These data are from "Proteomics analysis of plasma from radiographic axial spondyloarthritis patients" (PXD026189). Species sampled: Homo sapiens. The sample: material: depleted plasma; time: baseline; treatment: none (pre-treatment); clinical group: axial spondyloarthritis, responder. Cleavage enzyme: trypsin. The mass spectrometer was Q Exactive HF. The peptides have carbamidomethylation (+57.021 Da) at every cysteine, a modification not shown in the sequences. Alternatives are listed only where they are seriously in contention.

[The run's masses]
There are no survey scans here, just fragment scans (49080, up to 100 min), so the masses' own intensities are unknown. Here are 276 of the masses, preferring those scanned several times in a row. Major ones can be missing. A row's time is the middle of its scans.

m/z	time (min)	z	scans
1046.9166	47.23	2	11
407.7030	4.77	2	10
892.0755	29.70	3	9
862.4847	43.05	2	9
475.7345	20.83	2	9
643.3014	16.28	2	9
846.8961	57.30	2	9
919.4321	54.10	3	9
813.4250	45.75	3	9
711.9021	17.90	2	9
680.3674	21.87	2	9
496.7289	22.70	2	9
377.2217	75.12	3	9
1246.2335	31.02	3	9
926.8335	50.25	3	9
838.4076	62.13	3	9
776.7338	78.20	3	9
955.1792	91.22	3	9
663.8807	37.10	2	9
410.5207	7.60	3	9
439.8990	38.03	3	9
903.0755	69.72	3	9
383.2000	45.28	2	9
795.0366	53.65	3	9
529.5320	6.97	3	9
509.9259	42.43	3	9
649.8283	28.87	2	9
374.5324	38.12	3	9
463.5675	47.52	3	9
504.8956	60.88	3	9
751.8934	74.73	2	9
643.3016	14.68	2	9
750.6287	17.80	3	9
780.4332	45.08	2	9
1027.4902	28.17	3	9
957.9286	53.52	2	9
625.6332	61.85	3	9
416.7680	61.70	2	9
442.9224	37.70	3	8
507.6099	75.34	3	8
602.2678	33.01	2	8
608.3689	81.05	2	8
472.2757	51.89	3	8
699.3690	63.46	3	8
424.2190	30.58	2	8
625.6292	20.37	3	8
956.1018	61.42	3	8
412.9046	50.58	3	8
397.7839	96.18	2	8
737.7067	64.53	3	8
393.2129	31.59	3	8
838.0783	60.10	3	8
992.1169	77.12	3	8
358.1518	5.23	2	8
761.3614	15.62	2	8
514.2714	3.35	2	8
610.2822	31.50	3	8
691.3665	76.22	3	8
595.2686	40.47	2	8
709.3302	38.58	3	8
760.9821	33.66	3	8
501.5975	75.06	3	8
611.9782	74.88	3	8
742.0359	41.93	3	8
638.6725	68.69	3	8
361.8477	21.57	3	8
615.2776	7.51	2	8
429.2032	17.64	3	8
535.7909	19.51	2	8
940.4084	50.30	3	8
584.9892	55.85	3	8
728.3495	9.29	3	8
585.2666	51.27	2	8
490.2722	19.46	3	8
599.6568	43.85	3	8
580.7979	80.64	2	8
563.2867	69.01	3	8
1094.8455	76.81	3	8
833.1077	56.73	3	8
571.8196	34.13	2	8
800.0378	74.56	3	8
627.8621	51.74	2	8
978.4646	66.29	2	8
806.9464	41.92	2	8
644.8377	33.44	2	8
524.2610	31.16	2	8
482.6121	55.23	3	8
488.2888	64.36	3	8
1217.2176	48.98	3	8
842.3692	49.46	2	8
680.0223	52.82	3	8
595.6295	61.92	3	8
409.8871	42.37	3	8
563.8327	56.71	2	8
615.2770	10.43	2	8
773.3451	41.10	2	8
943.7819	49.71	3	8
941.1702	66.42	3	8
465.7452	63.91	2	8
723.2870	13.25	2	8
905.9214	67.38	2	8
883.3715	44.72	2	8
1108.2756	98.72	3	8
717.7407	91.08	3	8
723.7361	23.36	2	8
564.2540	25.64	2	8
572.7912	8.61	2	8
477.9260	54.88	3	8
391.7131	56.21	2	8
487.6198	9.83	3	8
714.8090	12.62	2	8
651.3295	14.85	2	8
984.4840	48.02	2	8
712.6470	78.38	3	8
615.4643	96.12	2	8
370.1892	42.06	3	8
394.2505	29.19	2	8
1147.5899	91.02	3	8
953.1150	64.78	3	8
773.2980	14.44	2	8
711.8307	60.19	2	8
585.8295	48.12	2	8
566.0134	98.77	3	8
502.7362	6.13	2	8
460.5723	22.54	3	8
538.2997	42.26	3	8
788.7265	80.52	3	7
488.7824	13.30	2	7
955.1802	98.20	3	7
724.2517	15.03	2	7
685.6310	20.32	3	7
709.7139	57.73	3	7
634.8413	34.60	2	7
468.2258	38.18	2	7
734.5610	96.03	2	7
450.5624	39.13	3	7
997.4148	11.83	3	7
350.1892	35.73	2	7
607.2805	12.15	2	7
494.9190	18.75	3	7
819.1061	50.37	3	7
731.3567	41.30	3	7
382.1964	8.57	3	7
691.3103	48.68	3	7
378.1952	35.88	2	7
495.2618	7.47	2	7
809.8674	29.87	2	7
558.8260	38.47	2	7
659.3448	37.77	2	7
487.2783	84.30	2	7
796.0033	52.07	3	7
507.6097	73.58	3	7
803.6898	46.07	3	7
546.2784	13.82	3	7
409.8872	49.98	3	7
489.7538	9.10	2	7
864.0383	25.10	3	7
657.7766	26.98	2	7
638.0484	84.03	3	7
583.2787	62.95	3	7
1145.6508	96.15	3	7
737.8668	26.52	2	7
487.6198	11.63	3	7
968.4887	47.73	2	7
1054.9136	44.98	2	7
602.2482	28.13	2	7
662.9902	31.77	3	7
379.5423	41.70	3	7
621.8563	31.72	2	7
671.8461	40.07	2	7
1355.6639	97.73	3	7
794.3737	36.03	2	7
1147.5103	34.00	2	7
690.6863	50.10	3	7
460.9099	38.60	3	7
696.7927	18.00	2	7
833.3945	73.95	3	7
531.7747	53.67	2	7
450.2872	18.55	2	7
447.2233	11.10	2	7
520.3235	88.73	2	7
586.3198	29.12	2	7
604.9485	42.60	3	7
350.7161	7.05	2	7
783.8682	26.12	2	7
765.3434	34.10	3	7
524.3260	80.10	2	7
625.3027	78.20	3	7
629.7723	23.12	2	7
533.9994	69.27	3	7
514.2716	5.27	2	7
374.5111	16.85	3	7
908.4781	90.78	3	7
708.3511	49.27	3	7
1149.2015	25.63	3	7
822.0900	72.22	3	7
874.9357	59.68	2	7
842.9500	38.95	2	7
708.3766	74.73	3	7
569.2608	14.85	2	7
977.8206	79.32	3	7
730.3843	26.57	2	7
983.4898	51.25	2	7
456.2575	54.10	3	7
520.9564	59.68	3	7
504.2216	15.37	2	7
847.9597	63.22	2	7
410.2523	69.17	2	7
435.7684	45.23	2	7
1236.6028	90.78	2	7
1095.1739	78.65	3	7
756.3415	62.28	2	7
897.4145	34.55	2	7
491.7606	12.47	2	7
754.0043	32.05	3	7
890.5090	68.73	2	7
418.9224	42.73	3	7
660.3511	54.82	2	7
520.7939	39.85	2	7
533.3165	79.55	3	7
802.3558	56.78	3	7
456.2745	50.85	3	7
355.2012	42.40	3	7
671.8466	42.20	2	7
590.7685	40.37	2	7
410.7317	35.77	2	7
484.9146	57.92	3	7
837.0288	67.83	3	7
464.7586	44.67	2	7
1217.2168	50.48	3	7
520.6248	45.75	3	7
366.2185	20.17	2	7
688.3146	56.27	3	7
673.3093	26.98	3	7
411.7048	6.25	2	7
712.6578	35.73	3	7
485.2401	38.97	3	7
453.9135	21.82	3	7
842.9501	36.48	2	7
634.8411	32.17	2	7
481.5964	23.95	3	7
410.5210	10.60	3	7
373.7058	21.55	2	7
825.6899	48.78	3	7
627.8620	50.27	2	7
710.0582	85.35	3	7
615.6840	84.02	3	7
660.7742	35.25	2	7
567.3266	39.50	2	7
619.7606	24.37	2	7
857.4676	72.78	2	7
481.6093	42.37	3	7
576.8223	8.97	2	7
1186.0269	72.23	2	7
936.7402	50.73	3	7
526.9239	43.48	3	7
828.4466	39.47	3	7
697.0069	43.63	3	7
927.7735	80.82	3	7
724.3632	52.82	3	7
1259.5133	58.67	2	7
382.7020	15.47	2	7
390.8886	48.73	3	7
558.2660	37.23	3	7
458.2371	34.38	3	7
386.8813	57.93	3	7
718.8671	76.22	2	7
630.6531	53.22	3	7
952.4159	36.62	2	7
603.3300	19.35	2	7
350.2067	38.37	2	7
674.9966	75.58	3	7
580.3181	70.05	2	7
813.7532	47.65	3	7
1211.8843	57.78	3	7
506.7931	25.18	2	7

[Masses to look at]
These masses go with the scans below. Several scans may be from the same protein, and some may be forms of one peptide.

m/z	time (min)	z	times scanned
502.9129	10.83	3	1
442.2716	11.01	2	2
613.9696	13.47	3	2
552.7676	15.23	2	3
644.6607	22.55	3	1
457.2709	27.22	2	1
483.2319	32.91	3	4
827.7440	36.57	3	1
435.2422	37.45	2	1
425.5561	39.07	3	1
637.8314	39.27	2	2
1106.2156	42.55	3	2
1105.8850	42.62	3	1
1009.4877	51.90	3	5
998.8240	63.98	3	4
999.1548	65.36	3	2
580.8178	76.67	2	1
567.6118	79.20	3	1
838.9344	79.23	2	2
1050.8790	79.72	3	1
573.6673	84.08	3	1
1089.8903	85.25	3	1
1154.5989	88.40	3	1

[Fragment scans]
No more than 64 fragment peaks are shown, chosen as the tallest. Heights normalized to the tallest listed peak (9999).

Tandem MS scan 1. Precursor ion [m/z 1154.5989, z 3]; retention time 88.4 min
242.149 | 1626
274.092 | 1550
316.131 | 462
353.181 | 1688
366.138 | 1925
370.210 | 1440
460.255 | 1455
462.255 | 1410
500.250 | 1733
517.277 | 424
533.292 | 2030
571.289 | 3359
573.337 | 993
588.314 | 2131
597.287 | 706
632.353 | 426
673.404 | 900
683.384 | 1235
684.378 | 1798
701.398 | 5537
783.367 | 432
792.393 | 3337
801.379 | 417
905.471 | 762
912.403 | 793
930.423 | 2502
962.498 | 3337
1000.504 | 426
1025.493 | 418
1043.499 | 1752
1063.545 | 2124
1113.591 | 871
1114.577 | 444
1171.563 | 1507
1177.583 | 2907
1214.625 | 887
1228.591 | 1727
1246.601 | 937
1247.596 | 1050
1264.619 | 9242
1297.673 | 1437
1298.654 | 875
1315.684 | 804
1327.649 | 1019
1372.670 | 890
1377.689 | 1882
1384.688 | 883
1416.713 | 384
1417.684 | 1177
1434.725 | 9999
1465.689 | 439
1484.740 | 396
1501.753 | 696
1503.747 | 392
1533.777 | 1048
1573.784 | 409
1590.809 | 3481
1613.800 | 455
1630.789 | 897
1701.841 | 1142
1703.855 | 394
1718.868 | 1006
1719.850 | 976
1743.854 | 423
Annotated peaks: 1434.725 (y14+), 1264.619 (y12+), 701.398 (b6+), 1590.809 (y16+), 571.289 (b5-NH3+), 792.393 (y7+), 962.498 (y9+), 1177.583 (y11+), 588.314 (b5+), 1063.545 (y10+), 533.292 (y5+), 1377.689 (y13+), 684.378 (b6-NH3+), 500.250 (b4-NH3+), 353.181 (b3-NH3+), 242.149 (b2+), 460.255 (int. LQFA), 370.210 (b3+), 1297.673 (b12-H2O+), 462.255 (y4+), 683.384 (b6-H2O+), 1417.684 (y14-NH3+), 1701.841 (y17-NH3+), 1247.596 (y12-NH3+), 1533.777 (y15+), 1718.868 (y17+), 1246.601 (y12-H2O+), 673.404 (a6+), 1630.789 (b14+), 1372.670 (y26-NH3++), 1214.625 (b11+), 1298.654 (b12-NH3+), 1113.591 (b10+), 1315.684 (b12+), 905.471 (y8+), 1501.753 (b13+), 1613.800 (b14-NH3+), 1000.504 (b9+), 632.353 (y6+), 517.277 (b4+), 1573.784 (y16-NH3+), 1484.740 (b13-NH3+), 1416.713 (y14-H2O+)
Hits:
  QLQFALPDSLTTWEIQGVGISNTGICVADTVK	fairly high, 90%

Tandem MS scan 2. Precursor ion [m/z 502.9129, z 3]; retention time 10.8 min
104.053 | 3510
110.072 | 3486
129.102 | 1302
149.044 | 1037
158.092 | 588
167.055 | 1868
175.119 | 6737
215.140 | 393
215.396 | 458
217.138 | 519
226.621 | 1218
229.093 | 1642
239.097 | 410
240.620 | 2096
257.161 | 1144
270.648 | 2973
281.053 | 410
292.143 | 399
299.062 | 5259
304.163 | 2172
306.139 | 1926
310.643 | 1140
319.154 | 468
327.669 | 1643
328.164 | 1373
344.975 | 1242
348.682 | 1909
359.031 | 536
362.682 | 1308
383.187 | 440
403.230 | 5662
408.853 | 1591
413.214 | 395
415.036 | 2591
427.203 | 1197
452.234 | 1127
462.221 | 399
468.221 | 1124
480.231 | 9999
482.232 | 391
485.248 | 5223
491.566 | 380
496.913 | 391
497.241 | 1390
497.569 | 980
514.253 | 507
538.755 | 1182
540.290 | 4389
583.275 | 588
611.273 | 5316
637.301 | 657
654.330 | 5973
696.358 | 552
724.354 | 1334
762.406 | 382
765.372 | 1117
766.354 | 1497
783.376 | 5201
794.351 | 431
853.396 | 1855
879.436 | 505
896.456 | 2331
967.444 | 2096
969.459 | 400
Annotated peaks: 480.231 (b4+), 175.119 (y1+), 654.330 (y5+), 403.230 (y3+), 611.273 (b5+), 783.376 (y6+), 540.290 (y4+), 104.053 (immonium M), 110.072 (immonium H), 270.648 (y4++), 896.456 (y7+), 304.163 (y2+), 240.620 (b4++), 967.444 (b8+), 306.139 (b5++), 853.396 (b7+), 327.669 (y5++), 766.354 (y6-NH3+), 497.241 (precursor-NH3+++), 724.354 (b6+), 362.682 (b6++), 427.203 (b7++), 452.234 (a4+), 765.372 (y6-H2O+), 637.301 (y5-NH3+), 158.092 (y1-NH3+), 583.275 (a5+), 696.358 (a6+), 514.253 (y8++), 879.436 (y7-NH3+), 319.154 (y5-NH3++), 383.187 (y6-H2O++), 462.221 (b4-H2O+), 496.913 (precursor-H2O+++), 482.232 (int. RGHM)
Hits:
  ERGHMLENHVER	high, 99%

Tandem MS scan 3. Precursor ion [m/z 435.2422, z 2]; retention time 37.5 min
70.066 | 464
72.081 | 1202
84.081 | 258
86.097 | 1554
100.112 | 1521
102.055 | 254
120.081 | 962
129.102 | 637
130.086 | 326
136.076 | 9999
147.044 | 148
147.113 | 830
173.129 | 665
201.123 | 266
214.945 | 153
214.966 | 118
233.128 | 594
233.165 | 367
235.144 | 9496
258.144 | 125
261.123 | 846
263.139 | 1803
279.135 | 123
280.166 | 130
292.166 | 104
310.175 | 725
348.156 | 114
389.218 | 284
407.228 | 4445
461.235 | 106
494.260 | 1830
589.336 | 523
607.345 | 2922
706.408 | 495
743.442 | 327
Annotated peaks: 136.076 (immonium Y), 235.144 (a2+), 407.228 (y3+), 607.345 (y5+), 494.260 (y4+), 263.139 (b2+), 86.097 (immonium L/I), 72.081 (immonium V), 261.123 (int. PY), 147.113 (y1+), 310.175 (y2+), 173.129 (int. LS-CO), 129.102 (y1-H2O+), 233.128 (int. PY-CO), 589.336 (y5-H2O+), 706.408 (y6+), 70.066 (immonium P), 130.086 (y1-NH3+), 389.218 (y3-H2O+), 201.123 (int. LS), 84.081 (immonium K-NH3), 348.156 (int. SPY), 292.166 (y2-H2O+)
Hits:
  YVLSPYK	high, 99%

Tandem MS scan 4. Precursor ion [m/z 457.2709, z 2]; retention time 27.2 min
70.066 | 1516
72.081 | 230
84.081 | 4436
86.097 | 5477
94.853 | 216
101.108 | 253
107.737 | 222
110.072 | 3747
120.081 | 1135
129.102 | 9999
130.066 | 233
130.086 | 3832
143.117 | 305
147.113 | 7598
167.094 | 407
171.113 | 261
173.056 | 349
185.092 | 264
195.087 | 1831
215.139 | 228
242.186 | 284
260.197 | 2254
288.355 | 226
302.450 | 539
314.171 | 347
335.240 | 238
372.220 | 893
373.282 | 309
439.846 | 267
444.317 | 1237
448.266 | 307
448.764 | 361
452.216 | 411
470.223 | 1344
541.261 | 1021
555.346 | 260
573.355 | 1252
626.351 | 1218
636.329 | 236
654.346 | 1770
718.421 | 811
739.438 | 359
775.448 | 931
Annotated peaks: 129.102 (y1-H2O+), 147.113 (y1+), 86.097 (immonium L/I), 84.081 (immonium K-NH3), 130.086 (y1-NH3+), 260.197 (y2+), 654.346 (b6+), 470.223 (b4+), 573.355 (y5+), 444.317 (y4+), 626.351 (a6+), 541.261 (b5+), 452.216 (b4-H2O+), 314.171 (int. EAL), 373.282 (y3+), 448.266 (precursor-H2O++), 242.186 (y2-H2O+), 185.092 (a2+), 555.346 (y5-H2O+), 101.108 (immonium K), 636.329 (b6-H2O+)
Hits:
  (pyro)-QTKEALLK	high, 99%

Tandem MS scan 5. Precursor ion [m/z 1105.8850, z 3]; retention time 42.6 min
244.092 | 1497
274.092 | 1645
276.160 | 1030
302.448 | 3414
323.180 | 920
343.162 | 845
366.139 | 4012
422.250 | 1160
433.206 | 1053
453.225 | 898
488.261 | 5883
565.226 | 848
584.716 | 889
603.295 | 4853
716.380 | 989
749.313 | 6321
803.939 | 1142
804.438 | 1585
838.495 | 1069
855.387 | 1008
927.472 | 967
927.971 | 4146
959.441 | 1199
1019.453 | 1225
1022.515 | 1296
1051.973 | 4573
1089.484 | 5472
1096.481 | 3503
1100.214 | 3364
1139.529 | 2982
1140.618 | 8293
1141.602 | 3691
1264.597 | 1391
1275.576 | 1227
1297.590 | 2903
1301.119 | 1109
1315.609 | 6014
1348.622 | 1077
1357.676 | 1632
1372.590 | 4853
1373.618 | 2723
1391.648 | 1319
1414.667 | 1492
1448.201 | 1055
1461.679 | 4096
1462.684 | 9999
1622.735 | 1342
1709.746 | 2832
Annotated peaks: 1462.684 (y13+), 488.261 (y4+), 603.295 (y5+), 1100.214 (precursor-NH3+++), 1709.746 (y15+), 804.438 (b14++ M+1), 1414.667 (b25++), 1264.597 (y11+), 1622.735 (y14+), 422.250 (b4+), 803.939 (b14++), 1348.622 (y12-NH3+), 838.495 (b7+), 855.387 (y15++), 716.380 (y6+), 927.472 (b16++), 323.180 (b3+)
Hits:
  KGHVLFRPTVSQQQSCPTCSTSLLN(deam)GHFK	fairly high, 90%

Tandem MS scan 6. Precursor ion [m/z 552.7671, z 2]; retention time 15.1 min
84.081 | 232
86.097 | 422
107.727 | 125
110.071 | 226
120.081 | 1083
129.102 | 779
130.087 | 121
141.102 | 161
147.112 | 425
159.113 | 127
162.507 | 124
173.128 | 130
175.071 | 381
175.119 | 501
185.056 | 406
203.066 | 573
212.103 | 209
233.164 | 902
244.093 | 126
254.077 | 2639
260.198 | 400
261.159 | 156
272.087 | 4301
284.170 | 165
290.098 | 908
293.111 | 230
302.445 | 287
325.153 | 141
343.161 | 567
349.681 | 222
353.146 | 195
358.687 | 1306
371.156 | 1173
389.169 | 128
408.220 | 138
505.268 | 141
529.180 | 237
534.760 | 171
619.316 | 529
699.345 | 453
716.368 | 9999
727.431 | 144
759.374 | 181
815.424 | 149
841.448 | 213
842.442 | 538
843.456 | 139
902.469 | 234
Annotated peaks: 716.368 (y7+), 272.087 (b3-H2O+), 358.687 (y7++), 371.156 (b4-H2O+), 290.098 (b3+), 203.066 (b2+), 619.316 (y6+), 175.119 (y1+), 699.345 (y7-NH3+), 185.056 (b2-H2O+), 175.071 (a2+), 902.469 (y9+), 349.681 (y7-H2O++), 212.103 (int. PN), 505.268 (y5+), 408.220 (y8++), 389.169 (b4+)
Hits:
  DSSVPNTGTAR	high, 99%

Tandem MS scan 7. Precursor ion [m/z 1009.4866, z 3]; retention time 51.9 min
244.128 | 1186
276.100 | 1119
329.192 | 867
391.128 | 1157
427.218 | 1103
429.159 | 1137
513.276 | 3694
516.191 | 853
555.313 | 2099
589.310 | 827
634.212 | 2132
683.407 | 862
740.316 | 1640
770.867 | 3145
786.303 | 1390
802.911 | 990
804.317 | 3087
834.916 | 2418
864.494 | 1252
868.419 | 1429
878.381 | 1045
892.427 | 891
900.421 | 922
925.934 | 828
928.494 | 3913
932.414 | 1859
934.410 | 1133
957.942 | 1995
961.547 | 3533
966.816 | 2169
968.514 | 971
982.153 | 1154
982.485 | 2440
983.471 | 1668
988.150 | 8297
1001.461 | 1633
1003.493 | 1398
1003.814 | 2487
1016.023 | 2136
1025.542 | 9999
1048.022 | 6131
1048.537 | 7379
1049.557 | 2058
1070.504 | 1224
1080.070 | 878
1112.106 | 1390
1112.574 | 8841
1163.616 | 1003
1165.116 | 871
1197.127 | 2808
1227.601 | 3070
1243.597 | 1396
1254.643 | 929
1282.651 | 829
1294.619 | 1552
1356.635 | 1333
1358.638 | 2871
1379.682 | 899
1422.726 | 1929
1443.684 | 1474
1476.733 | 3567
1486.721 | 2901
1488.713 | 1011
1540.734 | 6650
Annotated peaks: 1025.542 (y9+), 1112.574 (y10+), 988.150 (precursor-CH4SO+++), 1540.734 (y14+), 1048.022 (y19++), 928.494 (y8+), 513.276 (y9++), 1476.733 (y14-CH4SO+), 961.547 (y9-CH4SO+), 770.867 (y14++), 804.317 (b8+), 1227.601 (y11+), 1486.721 (b14+), 1358.638 (b13+), 1197.127 (y22++), 1003.814 (precursor-NH3+++), 834.916 (y15++), 1016.023 (y19-CH4SO++), 634.212 (b6+), 555.313 (int. PTIDK), 957.942 (b18++), 1422.726 (b14-CH4SO+), 932.414 (b9+), 740.316 (b8-CH4SO+), 1001.461 (b19++), 1294.619 (b13-CH4SO+), 1443.684 (y13+), 868.419 (b9-CH4SO+), 1003.493 (precursor-H2O+++), 1243.597 (b12+), 786.303 (b8-H2O+), 1356.635 (y12+), 864.494 (y8-CH4SO+), 244.128 (int. DK), 391.128 (b4+), 429.159 (int. PSED), 276.100 (b3+), 427.218 (int. PTID), 1254.643 (y23++), 900.421 (b17++), 1379.682 (y13-CH4SO+), 892.427 (y16++), 1165.116 (y22-CH4SO++), 329.192 (y3+), 516.191 (int. PSEDS), 589.310 (y5+)
Hits:
  GM(ox)ADQDGLKPTIDKPSEDSPPLEM(ox)LGPR	high, 99%

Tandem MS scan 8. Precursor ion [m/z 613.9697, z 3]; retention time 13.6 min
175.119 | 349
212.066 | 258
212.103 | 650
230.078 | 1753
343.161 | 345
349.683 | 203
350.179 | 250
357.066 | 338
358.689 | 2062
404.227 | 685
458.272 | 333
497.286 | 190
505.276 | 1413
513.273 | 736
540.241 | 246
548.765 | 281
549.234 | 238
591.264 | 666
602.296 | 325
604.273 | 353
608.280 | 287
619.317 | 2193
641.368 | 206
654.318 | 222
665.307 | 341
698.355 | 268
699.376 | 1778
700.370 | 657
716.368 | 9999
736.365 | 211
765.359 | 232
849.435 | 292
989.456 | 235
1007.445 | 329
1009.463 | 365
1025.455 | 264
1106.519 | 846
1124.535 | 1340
Compared with scan 6, this peptide measures about 735.37 Da heavier. Shared peaks include that scan's y1+, y5+, y6+, y7+ and y7++. Moved by the same mass: scan 6's b3+ to 1025.455 (b9+ here), b4+ to 1124.535 (b10+ here).
Annotated peaks: 716.368 (y7+), 619.317 (y6+), 358.689 (y7++), 230.078 (b2+), 505.276 (y5+), 1124.535 (b10+), 1106.519 (b10-H2O+), 404.227 (y4+), 212.103 (int. PN), 175.119 (y1+), 343.161 (b3+), 1007.445 (b9-H2O+), 602.296 (y6-NH3+), 608.280 (b5+), 698.355 (y7-H2O+), 1025.455 (b9+), 212.066 (b2-H2O+), 350.179 (y7-NH3++), 736.365 (b6+), 349.683 (y7-H2O++)
Hits:
  DNLQHKDSSVPNTGTAR	high, 99%

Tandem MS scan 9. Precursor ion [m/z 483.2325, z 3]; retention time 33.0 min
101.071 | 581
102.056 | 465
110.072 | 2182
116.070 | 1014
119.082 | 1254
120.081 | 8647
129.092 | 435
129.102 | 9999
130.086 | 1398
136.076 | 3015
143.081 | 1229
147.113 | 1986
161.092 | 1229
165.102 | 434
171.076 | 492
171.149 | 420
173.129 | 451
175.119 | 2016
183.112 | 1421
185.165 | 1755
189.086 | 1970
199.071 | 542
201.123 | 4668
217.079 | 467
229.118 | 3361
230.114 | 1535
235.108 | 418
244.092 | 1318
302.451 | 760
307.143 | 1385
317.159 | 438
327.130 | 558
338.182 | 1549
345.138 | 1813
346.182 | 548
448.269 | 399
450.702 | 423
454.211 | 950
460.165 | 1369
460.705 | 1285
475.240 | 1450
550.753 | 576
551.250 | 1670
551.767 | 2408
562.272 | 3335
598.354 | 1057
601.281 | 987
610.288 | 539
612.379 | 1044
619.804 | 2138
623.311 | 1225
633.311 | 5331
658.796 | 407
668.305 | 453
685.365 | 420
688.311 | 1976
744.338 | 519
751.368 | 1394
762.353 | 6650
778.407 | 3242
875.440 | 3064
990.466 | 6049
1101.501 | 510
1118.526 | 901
Annotated peaks: 762.353 (y6+), 990.466 (y8+), 633.311 (y5+), 201.123 (a2+), 229.118 (b2+), 562.272 (y4+), 875.440 (y7+), 136.076 (immonium Y), 110.072 (immonium H), 175.119 (y1+), 345.138 (int. DTQ), 551.250 (y9-NH3++), 338.182 (y2+), 230.114 (int. TQ), 475.240 (y3+), 460.165 (int. DTQD), 244.092 (int. QD), 601.281 (y10-H2O++), 1118.526 (y9+), 101.071 (immonium Q), 327.130 (int. DTQ-H2O), 610.288 (y10++), 744.338 (y6-H2O+), 1101.501 (y9-NH3+), 102.056 (immonium E), 317.159 (y5++), 658.796 (y11-H2O++)
Hits:
  IDTQDIEASHYR	high, 99%

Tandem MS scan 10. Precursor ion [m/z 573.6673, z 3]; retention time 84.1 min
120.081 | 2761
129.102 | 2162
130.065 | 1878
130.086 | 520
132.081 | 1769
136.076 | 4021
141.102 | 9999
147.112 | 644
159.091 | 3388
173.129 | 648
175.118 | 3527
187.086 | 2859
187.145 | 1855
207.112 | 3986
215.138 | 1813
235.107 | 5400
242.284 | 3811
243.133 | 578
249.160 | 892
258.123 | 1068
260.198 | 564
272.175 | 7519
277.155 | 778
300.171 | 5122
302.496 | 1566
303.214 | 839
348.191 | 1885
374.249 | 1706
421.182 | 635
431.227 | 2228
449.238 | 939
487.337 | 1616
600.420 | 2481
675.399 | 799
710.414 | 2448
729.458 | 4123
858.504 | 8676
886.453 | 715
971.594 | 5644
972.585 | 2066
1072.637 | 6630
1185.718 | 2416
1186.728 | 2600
Annotated peaks: 858.504 (y7+), 272.175 (a2+), 1072.637 (y9+), 971.594 (y8+), 235.107 (int. AY), 300.171 (b2+), 729.458 (y6+), 136.076 (immonium Y), 207.112 (int. AY-CO), 175.118 (y1+), 159.091 (immonium W), 1186.728 (y10+ M+1), 600.420 (y5+), 710.414 (y12++), 1185.718 (y10+), 348.191 (int. AYL), 187.145 (int. LT-CO), 215.138 (int. LT), 374.249 (y3+), 487.337 (y4+), 258.123 (int. WA), 449.238 (int. AYLT), 249.160 (int. YL-CO), 303.214 (y2+), 277.155 (int. YL), 243.133 (int. IQ(deam))
Hits:
  LWAYLTIQ(deam)ELLAKR	high, 99%

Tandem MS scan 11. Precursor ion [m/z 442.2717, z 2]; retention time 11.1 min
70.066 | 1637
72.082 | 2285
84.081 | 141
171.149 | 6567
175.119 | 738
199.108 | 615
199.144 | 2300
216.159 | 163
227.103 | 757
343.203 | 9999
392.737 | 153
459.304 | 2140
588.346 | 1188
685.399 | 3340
Annotated peaks: 343.203 (y6++), 171.149 (a2+), 685.399 (y6+), 199.144 (b2+), 72.082 (immonium V), 459.304 (y4+), 70.066 (immonium P), 588.346 (y5+), 227.103 (int. PE), 175.119 (y1+), 199.108 (int. PE-CO), 392.737 (y7++), 84.081 (immonium K-NH3)
Hits:
  VVPEGVKR	high, 99%

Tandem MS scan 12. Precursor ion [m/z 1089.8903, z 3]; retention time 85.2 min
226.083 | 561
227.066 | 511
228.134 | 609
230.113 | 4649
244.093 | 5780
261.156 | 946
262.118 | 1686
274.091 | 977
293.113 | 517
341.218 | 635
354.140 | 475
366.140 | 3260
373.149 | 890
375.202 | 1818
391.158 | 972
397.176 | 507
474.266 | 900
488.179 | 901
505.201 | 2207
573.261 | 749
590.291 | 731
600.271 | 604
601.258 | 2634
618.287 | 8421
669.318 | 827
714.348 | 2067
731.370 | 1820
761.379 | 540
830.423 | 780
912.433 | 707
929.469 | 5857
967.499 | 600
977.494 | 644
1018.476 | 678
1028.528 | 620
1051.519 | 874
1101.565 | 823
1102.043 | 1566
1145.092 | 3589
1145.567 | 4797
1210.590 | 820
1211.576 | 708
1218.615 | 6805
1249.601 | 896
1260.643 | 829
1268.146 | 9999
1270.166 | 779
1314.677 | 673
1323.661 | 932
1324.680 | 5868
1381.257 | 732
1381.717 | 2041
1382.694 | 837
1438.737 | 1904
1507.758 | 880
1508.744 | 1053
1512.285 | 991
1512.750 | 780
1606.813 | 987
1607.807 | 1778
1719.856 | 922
Annotated peaks: none made
Hits: unassigned

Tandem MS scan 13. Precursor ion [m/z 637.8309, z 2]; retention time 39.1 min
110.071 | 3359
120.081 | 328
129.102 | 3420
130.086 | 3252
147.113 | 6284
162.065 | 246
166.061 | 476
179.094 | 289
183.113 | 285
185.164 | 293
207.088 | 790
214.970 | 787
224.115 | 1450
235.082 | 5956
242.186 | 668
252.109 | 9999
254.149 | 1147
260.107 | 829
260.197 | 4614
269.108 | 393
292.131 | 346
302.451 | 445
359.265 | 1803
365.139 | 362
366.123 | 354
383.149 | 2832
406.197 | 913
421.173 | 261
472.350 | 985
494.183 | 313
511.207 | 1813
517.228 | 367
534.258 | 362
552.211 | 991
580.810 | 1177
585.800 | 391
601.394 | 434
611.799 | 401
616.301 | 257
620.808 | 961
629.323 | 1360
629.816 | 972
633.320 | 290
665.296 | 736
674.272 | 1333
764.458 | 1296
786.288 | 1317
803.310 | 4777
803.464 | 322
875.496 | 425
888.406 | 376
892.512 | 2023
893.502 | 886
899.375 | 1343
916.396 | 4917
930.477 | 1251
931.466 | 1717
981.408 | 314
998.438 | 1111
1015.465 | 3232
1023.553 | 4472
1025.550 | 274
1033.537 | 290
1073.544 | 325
Annotated peaks: 252.109 (b2+), 147.113 (y1+), 235.082 (b2-NH3+), 916.396 (b7+), 803.310 (b6+), 260.197 (y2+), 1023.553 (y8+), 129.102 (y1-H2O+), 110.071 (immonium H), 130.086 (y1-NH3+), 1015.465 (b8+), 383.149 (b3+), 892.512 (y7+), 511.207 (b4+), 359.265 (y3+), 224.115 (a2+), 629.323 (precursor-NH3++), 899.375 (b7-NH3+), 674.272 (b5+), 786.288 (b6-NH3+), 764.458 (y6+), 580.810 (y9++), 998.438 (b8-NH3+), 552.211 (int. MQYE), 472.350 (y4+), 406.197 (int. YEI), 260.107 (int. MQ), 242.186 (y2-H2O+), 601.394 (y5+), 269.108 (int. HM), 888.406 (a7+), 365.139 (b3-H2O+), 534.258 (int. QYEI), 366.123 (b3-NH3+), 292.131 (int. QY), 494.183 (b4-NH3+), 421.173 (int. QYE)
Hits:
  NHMQYEIVIK	high, 99%

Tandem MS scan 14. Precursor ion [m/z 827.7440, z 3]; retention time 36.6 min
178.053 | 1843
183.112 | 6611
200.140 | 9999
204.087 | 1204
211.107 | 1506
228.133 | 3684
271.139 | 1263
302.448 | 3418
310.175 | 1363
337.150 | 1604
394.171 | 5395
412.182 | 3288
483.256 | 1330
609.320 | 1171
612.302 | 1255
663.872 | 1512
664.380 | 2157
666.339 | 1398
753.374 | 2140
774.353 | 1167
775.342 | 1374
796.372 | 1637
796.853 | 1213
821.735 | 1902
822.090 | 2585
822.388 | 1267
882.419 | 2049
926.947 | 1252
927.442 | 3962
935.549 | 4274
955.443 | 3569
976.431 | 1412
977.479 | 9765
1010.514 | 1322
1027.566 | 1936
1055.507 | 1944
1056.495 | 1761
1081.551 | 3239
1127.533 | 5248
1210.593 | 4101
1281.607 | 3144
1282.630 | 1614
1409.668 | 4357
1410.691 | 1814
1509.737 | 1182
Annotated peaks: 200.140 (a2+), 977.479 (y18++), 1127.533 (y22++), 1409.668 (y13+), 1210.593 (y11+), 228.133 (b2+), 955.443 (b10-H2O+), 412.182 (b5-NH3+), 1081.551 (y10+), 1281.607 (y12+), 753.374 (y7+), 882.419 (y8+), 1055.507 (y20++), 821.735 (precursor-H2O+++), 211.107 (b2-NH3+), 666.339 (y6+), 310.175 (y2+), 1010.514 (y9+), 612.302 (b7-NH3+), 926.947 (y17++), 609.320 (y5+)
Hits:
  QVGSGVTTDQVQAEAKESGPTTYK	high, 99%

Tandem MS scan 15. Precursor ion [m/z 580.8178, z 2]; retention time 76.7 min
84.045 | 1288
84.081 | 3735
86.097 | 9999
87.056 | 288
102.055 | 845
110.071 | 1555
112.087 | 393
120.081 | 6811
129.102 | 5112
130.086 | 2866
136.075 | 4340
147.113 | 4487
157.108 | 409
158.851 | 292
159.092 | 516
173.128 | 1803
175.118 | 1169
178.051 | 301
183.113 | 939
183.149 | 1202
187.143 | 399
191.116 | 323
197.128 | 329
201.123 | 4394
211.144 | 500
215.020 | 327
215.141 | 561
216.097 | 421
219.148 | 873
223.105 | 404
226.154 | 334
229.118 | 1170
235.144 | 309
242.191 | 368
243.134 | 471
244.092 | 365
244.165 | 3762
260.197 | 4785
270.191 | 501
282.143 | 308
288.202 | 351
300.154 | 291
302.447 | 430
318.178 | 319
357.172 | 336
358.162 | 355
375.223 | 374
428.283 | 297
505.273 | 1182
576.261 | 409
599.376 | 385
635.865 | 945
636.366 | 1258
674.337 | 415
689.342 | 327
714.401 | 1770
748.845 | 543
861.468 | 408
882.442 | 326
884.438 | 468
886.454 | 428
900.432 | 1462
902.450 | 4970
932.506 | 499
Annotated peaks: 86.097 (immonium L/I), 120.081 (immonium F), 129.102 (y1-H2O+), 147.113 (y1+), 201.123 (a2+), 244.165 (y2+), 84.081 (immonium K-NH3), 130.086 (y1-NH3+), 714.401 (y6+), 84.045 (immonium E-H2O), 183.149 (int. IP-CO), 229.118 (b2+), 102.055 (a1+), 215.141 (int. LE-CO), 211.144 (int. IP), 932.506 (y8+), 243.134 (int. LE), 861.468 (y7+), 599.376 (y5+), 358.162 (int. DLE), 226.154 (y2-H2O+), 318.178 (int. VAF), 282.143 (b3-H2O+), 300.154 (b3+)
Hits:
  EVAFDLEIPK	fairly high, 90%

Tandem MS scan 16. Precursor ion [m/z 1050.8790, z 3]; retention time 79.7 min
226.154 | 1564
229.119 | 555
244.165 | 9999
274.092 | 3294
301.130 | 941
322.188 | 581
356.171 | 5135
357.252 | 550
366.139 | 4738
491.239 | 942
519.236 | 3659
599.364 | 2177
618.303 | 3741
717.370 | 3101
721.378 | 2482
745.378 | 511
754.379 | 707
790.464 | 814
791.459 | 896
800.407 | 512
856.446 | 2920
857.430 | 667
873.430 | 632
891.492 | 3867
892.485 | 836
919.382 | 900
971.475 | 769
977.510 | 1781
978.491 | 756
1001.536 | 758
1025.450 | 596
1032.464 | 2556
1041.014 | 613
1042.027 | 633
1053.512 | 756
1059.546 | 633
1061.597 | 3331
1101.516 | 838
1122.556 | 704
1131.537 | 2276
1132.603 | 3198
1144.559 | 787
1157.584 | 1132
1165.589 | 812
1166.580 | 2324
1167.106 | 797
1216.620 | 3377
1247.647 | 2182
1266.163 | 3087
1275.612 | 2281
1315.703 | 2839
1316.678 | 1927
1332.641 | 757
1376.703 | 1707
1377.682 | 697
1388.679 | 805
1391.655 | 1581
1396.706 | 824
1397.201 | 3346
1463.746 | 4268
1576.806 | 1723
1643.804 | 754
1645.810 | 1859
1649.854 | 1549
Annotated peaks: 244.165 (y2+), 356.171 (b3+), 618.303 (b5+), 519.236 (b4+), 1216.620 (y22++), 1397.201 (y25++), 717.370 (b6+), 1266.163 (y23++), 1315.703 (y24++), 1275.612 (b23++), 599.364 (y5+), 226.154 (y2-H2O+), 1157.584 (y21-NH3++), 491.239 (a4+), 301.130 (int. HY), 1396.706 (b25++), 1388.679 (y25-NH3++), 1144.559 (b21++), 229.119 (int. EV), 357.252 (y3+), 800.407 (b7-H2O+)
Hits:
  FAHYVVTSQVVN(deam)TANEAREVAFDLEIPK isolated at M+2	low, 45%
  FAHYVVTSQVVNTAN(deam)EAREVAFDLEIPK isolated at M+2	very low, 30%
  FAHYVVTSQ(deam)VVNTANEAREVAFDLEIPK isolated at M+2	very low, 10%

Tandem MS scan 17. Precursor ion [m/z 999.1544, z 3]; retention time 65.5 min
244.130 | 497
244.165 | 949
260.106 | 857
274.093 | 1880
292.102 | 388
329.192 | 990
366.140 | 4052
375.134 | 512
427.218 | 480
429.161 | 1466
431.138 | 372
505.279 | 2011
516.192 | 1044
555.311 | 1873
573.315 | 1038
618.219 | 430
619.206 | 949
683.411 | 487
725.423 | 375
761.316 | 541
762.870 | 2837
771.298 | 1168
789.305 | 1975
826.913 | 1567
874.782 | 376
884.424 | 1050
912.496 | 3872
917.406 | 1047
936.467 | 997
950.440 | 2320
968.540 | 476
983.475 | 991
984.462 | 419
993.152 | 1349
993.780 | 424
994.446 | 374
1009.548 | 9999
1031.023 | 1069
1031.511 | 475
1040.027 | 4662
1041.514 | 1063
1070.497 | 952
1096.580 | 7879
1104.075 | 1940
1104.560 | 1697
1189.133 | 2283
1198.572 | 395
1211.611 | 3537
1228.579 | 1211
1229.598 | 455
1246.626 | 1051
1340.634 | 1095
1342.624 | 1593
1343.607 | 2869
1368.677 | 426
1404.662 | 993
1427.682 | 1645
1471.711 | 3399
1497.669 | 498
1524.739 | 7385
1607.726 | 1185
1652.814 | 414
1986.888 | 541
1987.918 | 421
Annotated peaks: 1009.548 (y9+), 1096.580 (y10+), 1524.739 (y14+), 1040.027 (y19++), 912.496 (y8+), 1211.611 (y11+), 1471.711 (b14+), 1343.607 (b13+), 762.870 (y14++), 950.440 (b18++), 1189.133 (y22++), 505.279 (y9++), 789.305 (b8+), 1104.075 (y20++), 555.311 (int. PTIDK), 1427.682 (y13+), 826.913 (y15++), 429.161 (int. PSED), 993.152 (precursor-H2O+++), 1228.579 (b12+), 771.298 (b8-H2O+), 1340.634 (y12+), 1031.023 (y19-H2O++), 1246.626 (y23++), 884.424 (y16++), 917.406 (b9+), 516.192 (int. PSEDS), 573.315 (y5+), 936.467 (y26+++), 329.192 (y3+), 619.206 (b6+), 260.106 (b3+), 761.316 (a8+), 1986.888 (b19+), 375.134 (b4+), 244.130 (int. DK), 427.218 (int. PTID), 1031.511 (y19-NH3++), 1368.677 (y25++), 1652.814 (y15+), 431.138 (int. ADQ(deam)D)
Hits:
  GMADQ(deam)DGLKPTIDKPSEDSPPLEMLGPR	high, 98%

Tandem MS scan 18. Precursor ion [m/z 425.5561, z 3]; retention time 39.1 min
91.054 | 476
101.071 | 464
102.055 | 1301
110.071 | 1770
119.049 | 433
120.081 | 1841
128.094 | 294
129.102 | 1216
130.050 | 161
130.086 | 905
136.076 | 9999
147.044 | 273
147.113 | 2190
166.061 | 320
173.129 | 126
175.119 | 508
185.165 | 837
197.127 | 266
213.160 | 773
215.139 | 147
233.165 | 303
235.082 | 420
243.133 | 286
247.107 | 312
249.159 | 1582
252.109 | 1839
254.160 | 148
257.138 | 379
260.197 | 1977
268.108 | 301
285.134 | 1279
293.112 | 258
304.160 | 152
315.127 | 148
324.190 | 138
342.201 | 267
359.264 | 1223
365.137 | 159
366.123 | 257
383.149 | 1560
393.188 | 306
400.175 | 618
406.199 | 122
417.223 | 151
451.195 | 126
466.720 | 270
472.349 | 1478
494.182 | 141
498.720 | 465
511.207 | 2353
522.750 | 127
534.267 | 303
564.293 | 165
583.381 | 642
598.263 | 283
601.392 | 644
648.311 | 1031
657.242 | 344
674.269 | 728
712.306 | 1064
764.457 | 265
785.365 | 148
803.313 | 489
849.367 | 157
The same neutral mass as scan 13, in a different charge state and at about the same time. Recurring here: that scan's b5+, b6+, y1+, y2+, y3+, y4+, y5+ and y6+.
Annotated peaks: 136.076 (immonium Y), 511.207 (b4+), 147.113 (y1+), 260.197 (y2+), 252.109 (b2+), 110.071 (immonium H), 383.149 (b3+), 472.349 (y4+), 102.055 (immonium E), 359.264 (y3+), 129.102 (y1-H2O+), 130.086 (y1-NH3+), 185.165 (int. IV-CO), 213.160 (int. IV), 674.269 (b5+), 601.392 (y5+), 583.381 (y5-H2O+), 803.313 (b6+), 101.071 (immonium Q), 235.082 (b2-NH3+), 657.242 (b5-NH3+), 243.133 (int. EI), 342.201 (int. EIV), 764.457 (y6+), 293.112 (int. YE), 366.123 (b3-NH3+), 365.137 (b3-H2O+), 215.139 (int. EI-CO), 494.182 (b4-NH3+), 324.190 (int. EIV-H2O), 406.199 (int. YEI)
Hits:
  NHMQYEIVIK	high, 99%
Likely co-fragmented peptide: YIFHNFM(ox)ER, charge 3, m/z 424.87; its peaks: 175.119 (y1+), 304.160 (y2+), 451.195 (y3+), 598.263 (y4+), 712.306 (y5+), 849.367 (y6+)

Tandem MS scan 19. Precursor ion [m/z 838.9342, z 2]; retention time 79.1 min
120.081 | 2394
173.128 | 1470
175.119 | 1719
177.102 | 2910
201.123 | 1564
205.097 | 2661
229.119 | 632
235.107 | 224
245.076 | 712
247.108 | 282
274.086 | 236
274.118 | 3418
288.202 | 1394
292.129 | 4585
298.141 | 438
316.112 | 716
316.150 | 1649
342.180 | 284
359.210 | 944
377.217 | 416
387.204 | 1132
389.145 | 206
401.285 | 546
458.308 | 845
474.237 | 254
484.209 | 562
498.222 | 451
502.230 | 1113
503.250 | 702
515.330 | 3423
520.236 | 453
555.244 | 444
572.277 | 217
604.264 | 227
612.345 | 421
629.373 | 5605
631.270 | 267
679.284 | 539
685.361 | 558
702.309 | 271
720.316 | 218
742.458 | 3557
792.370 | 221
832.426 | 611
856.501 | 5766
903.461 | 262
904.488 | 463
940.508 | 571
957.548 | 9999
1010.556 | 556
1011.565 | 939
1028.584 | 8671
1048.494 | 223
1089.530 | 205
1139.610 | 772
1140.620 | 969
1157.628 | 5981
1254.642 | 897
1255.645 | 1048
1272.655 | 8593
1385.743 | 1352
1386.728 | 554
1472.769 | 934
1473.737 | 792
Annotated peaks: 957.548 (y9+), 1028.584 (y10+), 1272.655 (y12+), 1157.628 (y11+), 856.501 (y8+), 629.373 (y6+), 292.129 (b3+), 742.458 (y7+), 515.330 (y5+), 274.118 (b3-H2O+), 177.102 (a2+), 205.097 (b2+), 120.081 (immonium F), 175.119 (y1+), 316.150 (int. SLD), 201.123 (int. SL), 173.128 (int. SL-CO), 288.202 (y2+), 1385.743 (y13+), 387.204 (b4-H2O+), 502.230 (b5-H2O+), 1255.645 (y12-H2O+ M+1), 1140.620 (y11-H2O+ M+1), 1011.565 (y10-NH3+), 1472.769 (y14+), 1254.642 (y12-H2O+), 458.308 (y4+), 1139.610 (y11-H2O+), 316.112 (int. DEA), 245.076 (int. DE), 229.119 (int. LD), 401.285 (y3+), 520.236 (b5+), 298.141 (int. SLD-H2O), 612.345 (y6-NH3+), 342.180 (int. NLN), 702.309 (b7-H2O+), 631.270 (b6-H2O+), 235.107 (int. FS), 1048.494 (b10+), 720.316 (b7+)
Hits:
  GFSLDEATNLNGGLLR	high, 99%

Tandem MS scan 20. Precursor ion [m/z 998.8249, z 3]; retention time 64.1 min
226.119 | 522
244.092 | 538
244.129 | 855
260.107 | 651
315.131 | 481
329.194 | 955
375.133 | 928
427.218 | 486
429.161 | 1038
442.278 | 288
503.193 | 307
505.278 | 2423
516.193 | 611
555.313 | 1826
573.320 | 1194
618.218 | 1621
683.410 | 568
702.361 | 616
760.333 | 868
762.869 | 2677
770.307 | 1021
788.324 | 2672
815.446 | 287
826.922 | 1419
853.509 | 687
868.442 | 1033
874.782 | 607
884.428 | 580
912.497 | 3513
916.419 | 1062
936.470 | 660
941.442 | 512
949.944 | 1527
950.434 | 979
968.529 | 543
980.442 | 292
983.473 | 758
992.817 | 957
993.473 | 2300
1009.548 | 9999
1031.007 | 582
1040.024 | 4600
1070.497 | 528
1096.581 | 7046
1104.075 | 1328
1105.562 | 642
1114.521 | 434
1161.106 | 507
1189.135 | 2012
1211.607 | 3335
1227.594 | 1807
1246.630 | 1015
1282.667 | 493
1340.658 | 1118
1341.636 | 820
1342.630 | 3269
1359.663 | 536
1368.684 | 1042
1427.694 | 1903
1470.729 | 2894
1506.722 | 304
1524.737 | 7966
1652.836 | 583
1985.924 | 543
Compared with scan 17, this peptide measures about 0.99 Da lighter. Recurring here: scan 17's y14++, y15+, y15++, y16++, y19++, y20++, y22++ and y23++. Moved by the same mass: scan 17's b6+ to 618.218, b8+ to 788.324, b9+ to 916.419, b12+ to 1227.594, b13+ to 1342.630.
Annotated peaks: 1009.548 (y9+), 1524.737 (y14+), 1096.581 (y10+), 1040.024 (y19++), 912.497 (y8+), 1211.607 (y11+), 1342.630 (b13+), 1470.729 (b14+), 762.869 (y14++), 788.324 (b8+), 505.278 (y9++), 1189.135 (y22++), 1427.694 (y13+), 555.313 (int. PTIDK), 1227.594 (b12+), 618.218 (b6+), 949.944 (b18++), 826.922 (y15++), 1104.075 (y20++), 573.320 (y5+), 1340.658 (y12+), 916.419 (b9+), 429.161 (int. PSED), 770.307 (b8-H2O+), 1246.630 (y23++), 992.817 (precursor-H2O+++), 329.194 (y3+), 375.133 (b4+), 760.333 (a8+), 244.129 (int. DK), 260.107 (b3+), 702.361 (y6+), 516.193 (int. PSEDS), 1652.836 (y15+), 884.428 (y16++), 1985.924 (b19+), 244.092 (int. DQ), 1359.663 (y25-NH3++), 941.442 (b18-NH3++), 427.218 (int. PTID), 315.131 (int. ADQ), 1114.521 (b11+), 503.193 (b5+), 1506.722 (y14-H2O+), 442.278 (y4+), 815.446 (y7+)
Hits:
  GMADQDGLKPTIDKPSEDSPPLEMLGPR	high, 99%

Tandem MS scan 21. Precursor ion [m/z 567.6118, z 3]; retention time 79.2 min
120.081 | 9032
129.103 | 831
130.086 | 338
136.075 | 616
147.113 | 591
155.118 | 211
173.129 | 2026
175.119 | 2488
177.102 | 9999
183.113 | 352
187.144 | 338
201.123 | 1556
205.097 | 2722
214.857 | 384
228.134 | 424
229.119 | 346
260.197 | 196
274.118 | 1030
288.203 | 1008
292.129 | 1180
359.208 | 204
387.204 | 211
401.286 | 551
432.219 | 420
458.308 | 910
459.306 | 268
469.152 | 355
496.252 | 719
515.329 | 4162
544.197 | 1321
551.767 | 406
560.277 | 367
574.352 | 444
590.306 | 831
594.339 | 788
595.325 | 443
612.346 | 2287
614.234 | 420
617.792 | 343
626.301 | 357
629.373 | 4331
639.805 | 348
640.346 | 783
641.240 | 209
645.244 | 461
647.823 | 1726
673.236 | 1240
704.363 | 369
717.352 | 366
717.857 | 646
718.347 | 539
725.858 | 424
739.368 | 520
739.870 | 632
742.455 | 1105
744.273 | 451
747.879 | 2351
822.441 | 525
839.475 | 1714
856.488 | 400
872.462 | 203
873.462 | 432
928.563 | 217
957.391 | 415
Against scan 19, this peptide measures about 23.96 Da heavier. Shared peaks include that scan's b3+, y1+, y2+, y3+, y4+, y5+, y6+ and y7+. Shifted by that mass: scan 19's b5+ to 544.197, b7+ to 744.273.
Annotated peaks: 177.102 (a2+), 120.081 (immonium F), 629.373 (y6+), 515.329 (y5+), 205.097 (b2+), 175.119 (y1+), 612.346 (y6-NH3+), 173.129 (int. SL-CO), 839.475 (y8-NH3+), 201.123 (int. SL), 544.197 (b5+), 673.236 (b6+), 292.129 (b3+), 742.455 (y7+), 274.118 (b3-H2O+), 288.203 (y2+), 458.308 (y4+), 401.286 (y3+), 645.244 (a6+), 744.273 (b7+), 228.134 (int. NL), 469.152 (int. SLD(al)E), 183.113 (int. SL-H2O), 639.805 (y12-H2O++), 387.204 (b4-H2O+)
Hits:
  GFSLDEATNLNGGLLR with an aluminium ion in place of three protons (+23.958 Da) (unlocalised)	fairly high, 90%

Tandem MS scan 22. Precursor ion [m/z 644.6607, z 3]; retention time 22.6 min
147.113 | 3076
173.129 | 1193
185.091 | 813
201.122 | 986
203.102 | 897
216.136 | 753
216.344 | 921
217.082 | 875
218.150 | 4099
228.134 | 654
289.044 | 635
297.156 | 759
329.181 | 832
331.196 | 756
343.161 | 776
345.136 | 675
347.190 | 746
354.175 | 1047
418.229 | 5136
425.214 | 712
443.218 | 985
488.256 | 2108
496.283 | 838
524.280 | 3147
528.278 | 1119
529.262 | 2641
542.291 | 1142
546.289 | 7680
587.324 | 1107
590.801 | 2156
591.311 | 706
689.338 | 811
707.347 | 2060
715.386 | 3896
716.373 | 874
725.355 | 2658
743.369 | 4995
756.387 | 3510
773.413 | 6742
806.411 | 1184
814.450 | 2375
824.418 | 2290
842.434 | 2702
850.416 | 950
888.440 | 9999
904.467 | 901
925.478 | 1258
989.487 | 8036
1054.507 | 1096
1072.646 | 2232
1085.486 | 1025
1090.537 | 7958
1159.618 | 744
Annotated peaks: 888.440 (y8+), 989.487 (y9+), 1090.537 (y10+), 546.289 (y5+), 773.413 (y7+), 418.229 (y4+), 743.369 (b8+), 218.150 (y2+), 756.387 (y7-NH3+), 524.280 (b5-H2O+), 147.113 (y1+), 842.434 (b9+), 725.355 (b8-H2O+), 529.262 (y5-NH3+), 824.418 (b9-H2O+), 925.478 (b10-H2O+), 542.291 (b5+), 528.278 (y5-H2O+), 201.122 (y2-NH3+), 443.218 (b4+), 203.102 (int. TT), 217.082 (int. TD), 329.181 (y3-H2O+), 185.091 (int. TT-H2O), 343.161 (int. DQV), 297.156 (b3-H2O+), 347.190 (y3+), 425.214 (b4-H2O+), 228.134 (int. QV)
Hits:
  EGKQVGSGVTTDQVQAEAK	high, 99%

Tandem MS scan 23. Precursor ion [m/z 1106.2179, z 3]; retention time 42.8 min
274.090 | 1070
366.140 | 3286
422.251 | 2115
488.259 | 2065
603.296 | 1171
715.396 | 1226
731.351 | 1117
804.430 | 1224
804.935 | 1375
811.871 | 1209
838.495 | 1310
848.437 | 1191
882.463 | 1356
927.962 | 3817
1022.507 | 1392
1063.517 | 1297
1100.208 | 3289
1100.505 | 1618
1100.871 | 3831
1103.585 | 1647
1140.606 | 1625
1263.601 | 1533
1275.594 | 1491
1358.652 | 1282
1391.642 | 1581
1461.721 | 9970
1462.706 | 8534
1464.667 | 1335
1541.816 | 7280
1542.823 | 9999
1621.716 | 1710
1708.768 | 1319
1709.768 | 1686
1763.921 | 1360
Annotated peaks: 1461.721 (y13+), 927.962 (b16++), 1100.208 (precursor-NH3+++), 422.251 (b4+), 488.259 (y4+), 1621.716 (y14+), 1709.768 (y15+ M+1), 1103.585 (y10+), 1263.601 (y11+), 804.935 (b14++ M+1), 1708.768 (y15+), 838.495 (b7+), 715.396 (y6+), 804.430 (b14++), 731.351 (y13++)
Hits:
  KGHVLFRPTVSQ(deam)QQSCPTCSTSLLNGHFK isolated at M+1	low, 55%
  KGHVLFRPTVSQQ(deam)QSCPTCSTSLLNGHFK isolated at M+1	very low, 35%

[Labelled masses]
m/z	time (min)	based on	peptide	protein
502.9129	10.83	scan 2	ERGHMLENHVER	ITIH1
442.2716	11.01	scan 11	VVPEGVKR	C5
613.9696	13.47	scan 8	DNLQHKDSSVPNTGTAR	C5
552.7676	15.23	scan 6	DSSVPNTGTAR	C5
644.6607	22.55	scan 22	EGKQVGSGVTTDQVQAEAK	IGHM (or a close relative)
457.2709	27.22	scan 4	(pyro)-QTKEALLK	ITIH1
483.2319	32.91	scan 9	IDTQDIEASHYR	C5
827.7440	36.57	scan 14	QVGSGVTTDQVQAEAKESGPTTYK	IGHM (or a close relative)
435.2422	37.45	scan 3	YVLSPYK	C5
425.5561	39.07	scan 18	NHMQYEIVIK	ITIH1
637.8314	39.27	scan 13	NHMQYEIVIK	ITIH1
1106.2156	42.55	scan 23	KGHVLFRPTVSQ(deam)QQSCPTCSTSLLNGHFK isolated at M+1 (uncertain)	ITIH1
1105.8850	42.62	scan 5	KGHVLFRPTVSQQQSCPTCSTSLLN(deam)GHFK	ITIH1
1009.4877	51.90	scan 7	GM(ox)ADQDGLKPTIDKPSEDSPPLEM(ox)LGPR	ITIH1
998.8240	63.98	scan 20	GMADQDGLKPTIDKPSEDSPPLEMLGPR	ITIH1
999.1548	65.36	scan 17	GMADQ(deam)DGLKPTIDKPSEDSPPLEMLGPR	ITIH1
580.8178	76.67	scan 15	EVAFDLEIPK	ITIH1
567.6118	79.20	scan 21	GFSLDEATNLNGGLLR + an aluminium ion in place of three protons (+23.958 Da) (site open)	ITIH1
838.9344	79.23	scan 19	GFSLDEATNLNGGLLR	ITIH1
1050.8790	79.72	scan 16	FAHYVVTSQVVN(deam)TANEAREVAFDLEIPK isolated at M+2 (uncertain)	ITIH1
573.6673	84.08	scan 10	LWAYLTIQ(deam)ELLAKR	ITIH1
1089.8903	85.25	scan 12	no label	-
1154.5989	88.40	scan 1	QLQFALPDSLTTWEIQGVGISNTGICVADTVK	C5

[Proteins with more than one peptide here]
- Scans 1, 3, 6, 8, 9 and 11: 6 peptides of Complement C5 (C5, P01031). These scans cover residues 347-353, 785-816, 929-936, 1230-1246 and 1381-1392 of its 1676 residues.
- Scans 2, 4, 5, 7, 10, 13, 15, 16, 17, 18, 19, 20, 21 and 23: 9 peptides of Inter-alpha-trypsin inhibitor heavy chain H1 (ITIH1, P19827). These scans cover residues 66-93, 171-180, 229-257, 310-317, 361-376, 553-578 and 613-640 of its 911 residues.
- Scans 14 and 22: 2 peptides of Immunoglobulin heavy constant mu (IGHM, P01871). These scans cover residues 151-177 of its 474 residues. Each could also come from a close relative.